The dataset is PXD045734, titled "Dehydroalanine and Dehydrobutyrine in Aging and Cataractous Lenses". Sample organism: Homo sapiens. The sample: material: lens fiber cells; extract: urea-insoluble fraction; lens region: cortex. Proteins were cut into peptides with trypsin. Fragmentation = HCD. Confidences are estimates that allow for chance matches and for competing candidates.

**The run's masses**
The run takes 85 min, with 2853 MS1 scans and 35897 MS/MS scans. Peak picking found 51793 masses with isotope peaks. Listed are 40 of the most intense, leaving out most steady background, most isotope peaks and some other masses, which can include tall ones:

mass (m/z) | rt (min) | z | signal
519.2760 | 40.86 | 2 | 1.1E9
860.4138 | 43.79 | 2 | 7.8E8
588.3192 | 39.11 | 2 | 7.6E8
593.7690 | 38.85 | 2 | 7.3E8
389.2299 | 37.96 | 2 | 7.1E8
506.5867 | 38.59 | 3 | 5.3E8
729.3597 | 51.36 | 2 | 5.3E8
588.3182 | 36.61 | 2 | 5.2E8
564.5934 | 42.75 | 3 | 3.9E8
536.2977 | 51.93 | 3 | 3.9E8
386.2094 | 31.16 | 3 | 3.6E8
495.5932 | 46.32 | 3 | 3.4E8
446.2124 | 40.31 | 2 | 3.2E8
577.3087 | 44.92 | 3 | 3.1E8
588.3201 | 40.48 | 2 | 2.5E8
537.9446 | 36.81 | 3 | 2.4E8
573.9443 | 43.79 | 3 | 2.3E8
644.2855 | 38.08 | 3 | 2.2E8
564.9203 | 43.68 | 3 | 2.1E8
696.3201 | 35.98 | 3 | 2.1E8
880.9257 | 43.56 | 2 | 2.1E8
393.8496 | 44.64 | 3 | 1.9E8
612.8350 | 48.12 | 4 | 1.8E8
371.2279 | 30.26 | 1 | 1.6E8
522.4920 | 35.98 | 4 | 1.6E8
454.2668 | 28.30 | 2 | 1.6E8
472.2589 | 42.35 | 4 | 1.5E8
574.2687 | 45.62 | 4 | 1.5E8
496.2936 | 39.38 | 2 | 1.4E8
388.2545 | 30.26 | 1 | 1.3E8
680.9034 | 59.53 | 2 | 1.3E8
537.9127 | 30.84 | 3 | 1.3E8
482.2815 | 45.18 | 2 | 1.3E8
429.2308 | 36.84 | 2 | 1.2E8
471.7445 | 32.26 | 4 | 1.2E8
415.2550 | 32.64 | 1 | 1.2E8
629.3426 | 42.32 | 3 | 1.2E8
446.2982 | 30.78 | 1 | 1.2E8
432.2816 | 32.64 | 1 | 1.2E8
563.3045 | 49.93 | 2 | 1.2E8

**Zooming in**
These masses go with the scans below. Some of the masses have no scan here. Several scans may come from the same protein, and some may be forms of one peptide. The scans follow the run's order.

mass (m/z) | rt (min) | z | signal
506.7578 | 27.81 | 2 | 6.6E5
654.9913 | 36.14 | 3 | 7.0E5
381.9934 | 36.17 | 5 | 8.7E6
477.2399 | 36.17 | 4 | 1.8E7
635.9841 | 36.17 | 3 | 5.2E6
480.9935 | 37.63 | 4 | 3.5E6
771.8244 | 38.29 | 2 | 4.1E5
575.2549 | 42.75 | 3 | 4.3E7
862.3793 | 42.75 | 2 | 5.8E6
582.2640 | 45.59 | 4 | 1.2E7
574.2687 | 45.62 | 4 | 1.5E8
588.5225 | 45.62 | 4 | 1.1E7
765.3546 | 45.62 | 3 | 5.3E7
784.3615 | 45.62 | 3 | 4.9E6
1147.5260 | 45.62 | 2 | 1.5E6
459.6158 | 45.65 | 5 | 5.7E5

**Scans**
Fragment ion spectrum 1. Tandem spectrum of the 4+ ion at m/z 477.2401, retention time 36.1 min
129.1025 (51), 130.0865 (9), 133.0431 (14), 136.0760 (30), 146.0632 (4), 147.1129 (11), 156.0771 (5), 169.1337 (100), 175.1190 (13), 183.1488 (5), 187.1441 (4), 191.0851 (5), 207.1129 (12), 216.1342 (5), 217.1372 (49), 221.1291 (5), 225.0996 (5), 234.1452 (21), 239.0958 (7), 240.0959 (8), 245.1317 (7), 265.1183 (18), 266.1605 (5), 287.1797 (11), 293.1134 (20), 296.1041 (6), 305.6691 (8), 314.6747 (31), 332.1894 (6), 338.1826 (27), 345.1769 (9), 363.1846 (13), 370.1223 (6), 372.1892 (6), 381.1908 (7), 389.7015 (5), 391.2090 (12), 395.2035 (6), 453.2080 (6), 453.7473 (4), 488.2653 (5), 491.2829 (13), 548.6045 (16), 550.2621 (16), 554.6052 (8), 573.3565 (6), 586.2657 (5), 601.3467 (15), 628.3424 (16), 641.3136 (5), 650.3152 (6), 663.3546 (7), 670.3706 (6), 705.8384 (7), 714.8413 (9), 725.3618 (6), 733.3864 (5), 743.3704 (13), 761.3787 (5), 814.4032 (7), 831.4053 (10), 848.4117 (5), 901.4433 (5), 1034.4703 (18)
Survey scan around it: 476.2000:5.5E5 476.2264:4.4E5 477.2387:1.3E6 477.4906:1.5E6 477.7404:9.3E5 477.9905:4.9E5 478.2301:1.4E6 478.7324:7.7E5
Shortlist: {"LMSFRPIC(+57.02)SAN(+0.98)HKESK": 0.99}
From: Beta-crystallin A3 (CRYBA1, P05813)
What each peak is: 129.1025 -> y1-H2O; 130.0865 -> y1-NH3; 133.0431 -> immonium C(cam); 147.1129 -> y1; 216.1342 -> y2-H2O; 217.1372 -> a2; 234.1452 -> y2; 245.1317 -> b2; 305.6691 -> y5-H2O²⁺; 314.6747 -> y5²⁺; 345.1769 -> y3-H2O; 363.1846 -> y3; 372.1892 -> y6²⁺; 381.1908 -> int(N(+0.98)HK); 391.2090 -> int(SFR); 395.2035 -> int(HKE); 488.2653 -> int(SFRP); 491.2829 -> y4; 554.6052 -> y14³⁺; 628.3424 -> y5; 705.8384 -> y12-NH3²⁺; 725.3618 -> y6-H2O; 743.3704 -> y6; 814.4032 -> y7; 831.4053 -> y14²⁺; 901.4433 -> y8

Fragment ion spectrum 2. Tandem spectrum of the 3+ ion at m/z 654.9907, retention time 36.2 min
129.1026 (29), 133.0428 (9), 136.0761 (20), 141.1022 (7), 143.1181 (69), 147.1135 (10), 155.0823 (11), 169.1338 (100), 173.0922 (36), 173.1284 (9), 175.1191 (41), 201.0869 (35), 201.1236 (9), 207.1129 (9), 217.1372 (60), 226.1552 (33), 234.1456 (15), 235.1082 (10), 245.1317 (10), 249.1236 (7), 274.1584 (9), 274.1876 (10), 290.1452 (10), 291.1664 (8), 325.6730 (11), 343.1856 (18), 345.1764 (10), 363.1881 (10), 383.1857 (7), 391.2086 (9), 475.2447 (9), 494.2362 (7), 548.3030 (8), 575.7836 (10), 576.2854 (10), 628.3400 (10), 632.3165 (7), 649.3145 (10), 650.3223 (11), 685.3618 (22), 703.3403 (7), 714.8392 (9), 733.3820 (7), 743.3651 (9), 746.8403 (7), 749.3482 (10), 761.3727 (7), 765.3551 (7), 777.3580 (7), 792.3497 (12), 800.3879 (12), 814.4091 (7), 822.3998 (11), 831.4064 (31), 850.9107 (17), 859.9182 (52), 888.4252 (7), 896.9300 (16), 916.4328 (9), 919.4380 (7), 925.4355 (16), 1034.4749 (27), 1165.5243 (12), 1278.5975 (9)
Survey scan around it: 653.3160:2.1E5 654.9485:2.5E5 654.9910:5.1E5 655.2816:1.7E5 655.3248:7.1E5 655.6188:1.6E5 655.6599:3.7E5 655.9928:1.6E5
Shortlist: {"LMSFRPIC(+57.02)SANHK(+58.01)ESK": 0.25}
From: Beta-crystallin A3 (CRYBA1, P05813), if the peptide is right
What each peak is: 129.1026 -> y1-H2O; 133.0428 -> immonium C(cam); 147.1135 -> y1; 173.0922 -> y3-H2O²⁺; 217.1372 -> a2; 234.1456 -> y2; 245.1317 -> b2; 345.1764 -> y3-H2O; 363.1881 -> y3; 391.2086 -> int(SFR); 649.3145 -> precursor-NH3³⁺; 800.3879 -> y6; 850.9107 -> y14-H2O²⁺; 859.9182 -> y14²⁺; 916.4328 -> y15-H2O²⁺; 925.4355 -> y15²⁺

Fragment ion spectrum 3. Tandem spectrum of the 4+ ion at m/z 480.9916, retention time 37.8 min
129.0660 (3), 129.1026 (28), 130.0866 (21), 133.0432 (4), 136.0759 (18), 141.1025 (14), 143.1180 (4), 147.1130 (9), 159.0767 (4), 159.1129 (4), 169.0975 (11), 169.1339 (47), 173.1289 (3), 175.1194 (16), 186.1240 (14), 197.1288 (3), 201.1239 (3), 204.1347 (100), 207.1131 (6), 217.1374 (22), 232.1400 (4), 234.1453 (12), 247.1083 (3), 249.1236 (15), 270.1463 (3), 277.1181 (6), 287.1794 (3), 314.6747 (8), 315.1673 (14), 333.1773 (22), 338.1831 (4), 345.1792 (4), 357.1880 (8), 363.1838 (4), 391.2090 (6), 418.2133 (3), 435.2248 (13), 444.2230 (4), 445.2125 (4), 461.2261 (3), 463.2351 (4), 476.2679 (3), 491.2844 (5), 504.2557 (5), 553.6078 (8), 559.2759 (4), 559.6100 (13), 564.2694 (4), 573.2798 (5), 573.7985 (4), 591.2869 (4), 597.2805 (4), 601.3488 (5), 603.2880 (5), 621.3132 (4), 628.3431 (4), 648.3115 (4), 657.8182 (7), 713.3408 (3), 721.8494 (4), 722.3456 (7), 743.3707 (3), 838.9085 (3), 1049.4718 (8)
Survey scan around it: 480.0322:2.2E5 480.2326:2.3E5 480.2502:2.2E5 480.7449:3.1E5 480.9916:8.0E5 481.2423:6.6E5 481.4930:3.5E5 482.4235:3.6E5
Compared with scan 1, the neutral mass is about 15.01 Da heavier. Recurring here: that scan's y1, y2, y3, y4, y5 and y5²⁺. Moved by the same mass, divided by the ion's charge: that scan's y14²⁺ to 838.9085, y14³⁺ to 559.6100.
Shortlist: {"LMSFRP(+15.99)IC(+57.02)SANHKESK": 0.50, "LM(+15.99)SFRPIC(+57.02)SANHKESK": 0.15}
Same sequence; the site is what is uncertain.
From: Beta-crystallin A3 (CRYBA1, P05813), if the peptide is right
What each peak is, assuming the first: 129.1026 -> y1-H2O; 130.0866 -> y1-NH3; 133.0432 -> immonium C(cam); 147.1130 -> y1; 217.1374 -> a2; 234.1453 -> y2; 314.6747 -> y5²⁺; 345.1792 -> y3-H2O; 363.1838 -> y3; 391.2090 -> int(SFR); 461.2261 -> b4-H2O; 491.2844 -> y4; 504.2557 -> int(SFRP(+15.99)); 559.6100 -> y14³⁺; 603.2880 -> y15³⁺; 628.3431 -> y5; 713.3408 -> y12-NH3²⁺; 721.8494 -> y12²⁺; 722.3456 -> y12²⁺+i; 838.9085 -> y14²⁺

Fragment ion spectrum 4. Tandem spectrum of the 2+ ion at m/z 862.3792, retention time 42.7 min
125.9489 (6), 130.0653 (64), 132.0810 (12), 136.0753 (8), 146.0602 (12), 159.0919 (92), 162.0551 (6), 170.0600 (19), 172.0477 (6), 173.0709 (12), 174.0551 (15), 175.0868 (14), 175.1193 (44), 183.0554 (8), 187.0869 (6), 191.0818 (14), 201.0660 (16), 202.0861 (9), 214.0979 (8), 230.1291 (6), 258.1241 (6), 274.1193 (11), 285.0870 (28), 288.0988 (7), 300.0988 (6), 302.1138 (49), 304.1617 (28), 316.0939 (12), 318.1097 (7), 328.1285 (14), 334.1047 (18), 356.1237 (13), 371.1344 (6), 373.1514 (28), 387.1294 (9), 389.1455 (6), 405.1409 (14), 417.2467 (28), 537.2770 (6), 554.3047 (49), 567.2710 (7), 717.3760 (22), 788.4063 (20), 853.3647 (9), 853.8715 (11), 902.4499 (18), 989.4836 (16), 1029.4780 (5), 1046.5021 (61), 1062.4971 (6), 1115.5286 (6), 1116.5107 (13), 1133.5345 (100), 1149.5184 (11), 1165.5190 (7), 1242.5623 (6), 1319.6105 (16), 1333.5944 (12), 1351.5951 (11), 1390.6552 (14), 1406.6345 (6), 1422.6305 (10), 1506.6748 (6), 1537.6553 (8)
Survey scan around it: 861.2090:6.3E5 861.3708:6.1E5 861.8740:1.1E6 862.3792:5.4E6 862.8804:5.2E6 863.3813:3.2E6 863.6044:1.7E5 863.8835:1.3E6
Shortlist: {"WDAW(+31.99)SGSNAYHIER": 0.85}
From: Beta-crystallin A3 (CRYBA1, P05813)
What each peak is: 136.0753 -> immonium Y; 159.0919 -> immonium W; 175.1193 -> y1; 274.1193 -> a2; 302.1138 -> b2; 304.1617 -> y2; 373.1514 -> b3; 405.1409 -> int(DAW(+31.99)); 417.2467 -> y3; 537.2770 -> y4-NH3; 554.3047 -> y4; 567.2710 -> y10²⁺; 788.4063 -> y6; 853.3647 -> precursor-H2O²⁺; 853.8715 -> precursor-NH3²⁺; 902.4499 -> y7; 989.4836 -> y8; 1029.4780 -> y9-NH3; 1046.5021 -> y9; 1115.5286 -> y10-H2O; 1116.5107 -> y10-NH3; 1133.5345 -> y10; 1333.5944 -> y11-H2O; 1351.5951 -> y11; 1422.6305 -> y12; 1537.6553 -> y13

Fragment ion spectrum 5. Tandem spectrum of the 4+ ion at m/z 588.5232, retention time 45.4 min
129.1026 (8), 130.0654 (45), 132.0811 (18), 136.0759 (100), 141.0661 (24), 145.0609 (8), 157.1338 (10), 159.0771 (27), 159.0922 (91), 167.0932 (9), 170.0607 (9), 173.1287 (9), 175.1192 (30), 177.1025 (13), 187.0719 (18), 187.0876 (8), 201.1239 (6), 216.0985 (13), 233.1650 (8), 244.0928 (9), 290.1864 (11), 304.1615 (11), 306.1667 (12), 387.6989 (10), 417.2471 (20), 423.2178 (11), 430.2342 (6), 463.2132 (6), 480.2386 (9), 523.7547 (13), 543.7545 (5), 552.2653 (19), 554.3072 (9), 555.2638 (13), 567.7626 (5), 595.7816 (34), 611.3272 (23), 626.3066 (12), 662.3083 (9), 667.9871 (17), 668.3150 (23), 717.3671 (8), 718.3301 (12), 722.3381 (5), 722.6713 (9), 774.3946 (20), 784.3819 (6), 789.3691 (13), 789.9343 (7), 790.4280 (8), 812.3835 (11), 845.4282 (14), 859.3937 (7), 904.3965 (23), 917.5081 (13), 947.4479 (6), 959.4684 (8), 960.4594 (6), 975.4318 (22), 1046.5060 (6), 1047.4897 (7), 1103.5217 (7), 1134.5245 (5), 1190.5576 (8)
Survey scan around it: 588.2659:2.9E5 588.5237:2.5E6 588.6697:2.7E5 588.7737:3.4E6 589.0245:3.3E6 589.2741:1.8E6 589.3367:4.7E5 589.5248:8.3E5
Against scan 4, the neutral mass is about 627.32 Da heavier. The peaks in common include scan 4's y1, y2 and y3.
Shortlist: {"GEYPRWDAWSGSNAYH(+57.02)IER": 0.90}
From: Beta-crystallin A3 (CRYBA1, P05813)
What each peak is: 136.0759 -> immonium Y; 145.0609 -> int(SG); 159.0771 -> a2; 159.0922 -> immonium W; 175.1192 -> y1; 187.0719 -> b2; 304.1615 -> y2; 306.1667 -> y4²⁺; 387.6989 -> y5²⁺; 417.2471 -> y3; 423.2178 -> y6²⁺; 480.2386 -> y7²⁺; 523.7547 -> y8²⁺; 543.7545 -> y9-NH3²⁺; 552.2653 -> y9²⁺; 595.7816 -> y10²⁺; 611.3272 -> y4; 626.3066 -> int(PRWDA); 667.9871 -> y16³⁺; 722.3381 -> y17³⁺; 722.6713 -> y17³⁺+i; 774.3946 -> y5; 789.3691 -> b6; 812.3835 -> int(PRWDAW); 845.4282 -> y6; 904.3965 -> b7; 959.4684 -> y7; 975.4318 -> b8; 1046.5060 -> y8; 1103.5217 -> y9; 1190.5576 -> y10

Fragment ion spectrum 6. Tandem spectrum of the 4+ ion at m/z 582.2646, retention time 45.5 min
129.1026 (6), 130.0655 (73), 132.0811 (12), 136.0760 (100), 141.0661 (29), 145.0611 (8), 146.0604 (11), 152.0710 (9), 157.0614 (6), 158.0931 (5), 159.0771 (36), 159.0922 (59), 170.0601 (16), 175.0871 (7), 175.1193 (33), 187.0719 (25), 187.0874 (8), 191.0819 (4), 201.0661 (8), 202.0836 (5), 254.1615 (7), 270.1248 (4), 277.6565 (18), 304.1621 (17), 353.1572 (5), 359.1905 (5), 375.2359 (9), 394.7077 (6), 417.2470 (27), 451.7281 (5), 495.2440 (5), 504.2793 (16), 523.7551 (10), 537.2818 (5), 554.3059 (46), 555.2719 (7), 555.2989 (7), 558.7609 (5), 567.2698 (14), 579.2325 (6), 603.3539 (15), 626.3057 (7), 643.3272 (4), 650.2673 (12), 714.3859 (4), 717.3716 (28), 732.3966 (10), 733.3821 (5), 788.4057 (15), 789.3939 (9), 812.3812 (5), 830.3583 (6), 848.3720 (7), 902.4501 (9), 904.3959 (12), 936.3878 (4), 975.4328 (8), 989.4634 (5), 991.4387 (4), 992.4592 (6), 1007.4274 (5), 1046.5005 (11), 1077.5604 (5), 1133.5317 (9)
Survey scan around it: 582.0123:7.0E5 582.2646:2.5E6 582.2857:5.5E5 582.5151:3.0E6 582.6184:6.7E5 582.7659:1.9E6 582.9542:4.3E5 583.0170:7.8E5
Compared with scan 5, the neutral mass is about 25.03 Da lighter. Shared peaks include scan 5's b2, b7, b8, y1, y2 and y3.
Shortlist: {"GEYPRWDAW(+31.99)SGSNAYHIER": 0.65, "GEYPRW(+31.99)DAWSGSNAYHIER": 0.20}
Same sequence; the site is what is uncertain.
From: Beta-crystallin A3 (CRYBA1, P05813)
What each peak is, assuming the first: 136.0760 -> immonium Y; 145.0611 -> int(SG); 158.0931 -> y1-NH3; 159.0771 -> a2; 159.0922 -> immonium W; 175.1193 -> y1; 187.0719 -> b2; 202.0836 -> int(SN); 254.1615 -> int(PR); 277.6565 -> y4²⁺; 304.1621 -> y2; 359.1905 -> y5²⁺; 394.7077 -> y6²⁺; 417.2470 -> y3; 451.7281 -> y7²⁺; 495.2440 -> y8²⁺; 523.7551 -> y9²⁺; 537.2818 -> y4-NH3; 554.3059 -> y4; 555.2719 -> int(PRWD); 558.7609 -> y10-NH3²⁺; 567.2698 -> y10²⁺; 626.3057 -> int(PRWDA); 717.3716 -> y5; 788.4057 -> y6; 902.4501 -> y7; 904.3959 -> b7; 975.4328 -> b8; 1046.5005 -> y9; 1133.5317 -> y10

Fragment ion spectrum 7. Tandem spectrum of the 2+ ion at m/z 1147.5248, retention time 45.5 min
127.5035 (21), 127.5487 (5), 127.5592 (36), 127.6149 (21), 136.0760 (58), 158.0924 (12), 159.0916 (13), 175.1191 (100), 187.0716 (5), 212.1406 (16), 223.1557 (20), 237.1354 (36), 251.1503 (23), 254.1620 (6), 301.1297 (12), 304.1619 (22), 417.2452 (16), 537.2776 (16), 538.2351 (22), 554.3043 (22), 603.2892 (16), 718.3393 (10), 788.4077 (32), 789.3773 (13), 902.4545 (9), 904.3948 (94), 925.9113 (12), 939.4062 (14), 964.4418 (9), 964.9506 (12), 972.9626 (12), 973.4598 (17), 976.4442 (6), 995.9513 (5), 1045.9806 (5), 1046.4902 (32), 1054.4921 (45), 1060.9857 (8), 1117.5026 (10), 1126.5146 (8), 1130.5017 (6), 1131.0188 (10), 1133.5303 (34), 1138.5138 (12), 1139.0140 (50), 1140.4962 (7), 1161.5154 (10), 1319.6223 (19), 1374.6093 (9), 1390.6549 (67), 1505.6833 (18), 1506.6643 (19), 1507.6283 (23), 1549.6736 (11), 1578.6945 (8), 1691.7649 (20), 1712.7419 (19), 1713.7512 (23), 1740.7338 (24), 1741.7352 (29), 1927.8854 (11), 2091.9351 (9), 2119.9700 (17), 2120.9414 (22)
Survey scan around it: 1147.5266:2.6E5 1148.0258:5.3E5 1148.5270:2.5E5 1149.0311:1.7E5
Against scan 5, this peptide measures about 57.03 Da lighter. The peaks in common include that scan's b2, b6, b7, y1, y2 and y3. Moved by the same mass: that scan's y4 to 554.3043, y6 to 788.4077, y7 to 902.4545, y9 to 1046.4902, y10 to 1133.5303.
Shortlist: {"GEYPRWDAWSGSNAYHIER": 0.99}
From: Beta-crystallin A3 (CRYBA1, P05813)
What each peak is: 136.0760 -> immonium Y; 158.0924 -> y1-NH3; 159.0916 -> immonium W; 175.1191 -> y1; 187.0716 -> b2; 223.1557 -> int(HI-CO); 251.1503 -> int(HI); 254.1620 -> int(PR); 301.1297 -> int(YH); 304.1619 -> y2; 417.2452 -> y3; 537.2776 -> y4-NH3; 554.3043 -> y4; 603.2892 -> b5; 788.4077 -> y6; 789.3773 -> b6; 902.4545 -> y7; 904.3948 -> b7; 939.4062 -> b16²⁺; 964.4418 -> y16-NH3²⁺; 964.9506 -> y16-NH3²⁺+i; 972.9626 -> y16²⁺; 973.4598 -> y16²⁺+i; 995.9513 -> b17²⁺; 1045.9806 -> y17-NH3²⁺; 1046.4902 -> y9; 1054.4921 -> y17²⁺; 1133.5303 -> y10; 1138.5138 -> precursor-H2O²⁺; 1139.0140 -> precursor-NH3²⁺; 1161.5154 -> b9; 1319.6223 -> y11; 1374.6093 -> b12-H2O; 1390.6549 -> y12; 1505.6833 -> y13; 1506.6643 -> b13; 1691.7649 -> y14; 1712.7419 -> a15; 1713.7512 -> a15+i; 1740.7338 -> b15; 1741.7352 -> b15+i; 1927.8854 -> y16-NH3

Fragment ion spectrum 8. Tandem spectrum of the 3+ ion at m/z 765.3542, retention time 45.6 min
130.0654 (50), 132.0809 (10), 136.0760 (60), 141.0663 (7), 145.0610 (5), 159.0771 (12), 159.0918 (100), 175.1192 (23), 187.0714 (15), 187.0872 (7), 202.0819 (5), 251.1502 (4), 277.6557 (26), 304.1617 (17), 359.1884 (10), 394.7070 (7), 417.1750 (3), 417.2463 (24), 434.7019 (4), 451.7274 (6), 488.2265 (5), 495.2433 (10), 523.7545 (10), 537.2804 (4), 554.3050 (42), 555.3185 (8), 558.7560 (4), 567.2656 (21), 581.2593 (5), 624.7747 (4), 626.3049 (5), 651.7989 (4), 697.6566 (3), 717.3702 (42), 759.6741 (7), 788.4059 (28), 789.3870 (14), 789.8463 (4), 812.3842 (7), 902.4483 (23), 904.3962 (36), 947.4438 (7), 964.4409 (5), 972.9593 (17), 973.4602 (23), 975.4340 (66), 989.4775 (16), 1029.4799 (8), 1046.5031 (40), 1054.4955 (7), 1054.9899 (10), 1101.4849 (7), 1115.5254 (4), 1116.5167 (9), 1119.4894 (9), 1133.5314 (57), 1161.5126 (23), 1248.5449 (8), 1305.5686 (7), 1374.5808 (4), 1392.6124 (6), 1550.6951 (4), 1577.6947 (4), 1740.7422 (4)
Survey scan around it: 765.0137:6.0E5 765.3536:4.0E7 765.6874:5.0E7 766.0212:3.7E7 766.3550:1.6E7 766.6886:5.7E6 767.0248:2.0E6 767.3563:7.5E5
Same neutral mass as scan 7, at another charge and at about the same time. The peaks in common include that scan's y3, y4, y6, y7, y9, y10, y16²⁺ and y17²⁺.
Shortlist: {"GEYPRWDAWSGSNAYHIER": 0.99}
From: Beta-crystallin A3 (CRYBA1, P05813)
What each peak is: 136.0760 -> immonium Y; 145.0610 -> int(SG); 159.0771 -> a2; 159.0918 -> immonium W; 175.1192 -> y1; 187.0714 -> b2; 202.0819 -> int(SN); 251.1502 -> int(HI); 277.6557 -> y4²⁺; 304.1617 -> y2; 359.1884 -> y5²⁺; 394.7070 -> y6²⁺; 417.2463 -> y3; 451.7274 -> y7²⁺; 495.2433 -> y8²⁺; 523.7545 -> y9²⁺; 537.2804 -> y4-NH3; 554.3050 -> y4; 558.7560 -> y10-NH3²⁺; 567.2656 -> y10²⁺; 581.2593 -> b9²⁺; 624.7747 -> b10²⁺; 626.3049 -> int(PRWDA); 651.7989 -> y11-NH3²⁺; 717.3702 -> y5; 759.6741 -> precursor-NH3³⁺; 788.4059 -> y6; 812.3842 -> int(PRWDAW); 902.4483 -> y7; 904.3962 -> b7; 947.4438 -> a8; 964.4409 -> y16-NH3²⁺; 972.9593 -> y16²⁺; 973.4602 -> y16²⁺+i; 975.4340 -> b8; 989.4775 -> y8; 1029.4799 -> y9-NH3; 1046.5031 -> y9; 1054.4955 -> y17²⁺; 1054.9899 -> y17²⁺+i; 1115.5254 -> y10-H2O; 1116.5167 -> y10-NH3; 1133.5314 -> y10; 1161.5126 -> b9; 1248.5449 -> b10; 1305.5686 -> b11; 1374.5808 -> b12-H2O; 1740.7422 -> b15

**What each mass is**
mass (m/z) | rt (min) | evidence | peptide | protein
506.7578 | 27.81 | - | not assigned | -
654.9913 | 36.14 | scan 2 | LMSFRPIC(+57.02)SANHK(+58.01)ESK (only a guess) | CRYBA1, if the peptide is right
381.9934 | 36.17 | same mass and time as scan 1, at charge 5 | LMSFRPIC(+57.02)SAN(+0.98)HKESK | CRYBA1
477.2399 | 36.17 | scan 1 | LMSFRPIC(+57.02)SAN(+0.98)HKESK | CRYBA1
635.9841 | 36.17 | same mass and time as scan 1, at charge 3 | LMSFRPIC(+57.02)SAN(+0.98)HKESK | CRYBA1
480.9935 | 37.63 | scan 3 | LMSFRP(+15.99)IC(+57.02)SANHKESK (uncertain) | CRYBA1, if the peptide is right
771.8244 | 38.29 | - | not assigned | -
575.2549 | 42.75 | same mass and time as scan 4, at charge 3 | WDAW(+31.99)SGSNAYHIER | CRYBA1
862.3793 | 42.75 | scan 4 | WDAW(+31.99)SGSNAYHIER | CRYBA1
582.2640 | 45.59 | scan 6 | GEYPRWDAW(+31.99)SGSNAYHIER (site uncertain) | CRYBA1
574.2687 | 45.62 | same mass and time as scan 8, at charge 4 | GEYPRWDAWSGSNAYHIER | CRYBA1
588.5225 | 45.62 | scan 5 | GEYPRWDAWSGSNAYH(+57.02)IER | CRYBA1
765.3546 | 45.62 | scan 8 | GEYPRWDAWSGSNAYHIER | CRYBA1
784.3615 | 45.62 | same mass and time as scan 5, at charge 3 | GEYPRWDAWSGSNAYH(+57.02)IER | CRYBA1
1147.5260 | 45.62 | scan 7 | GEYPRWDAWSGSNAYHIER | CRYBA1
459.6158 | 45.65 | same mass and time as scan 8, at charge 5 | GEYPRWDAWSGSNAYHIER | CRYBA1

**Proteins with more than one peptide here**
- Scans 1, 4, 5, 6, 7 and 8: 3 peptides of Beta-crystallin A3 (CRYBA1, P05813). These scans cover residues 91-125 of its 215 residues. Scans 2 and 3 may belong here too.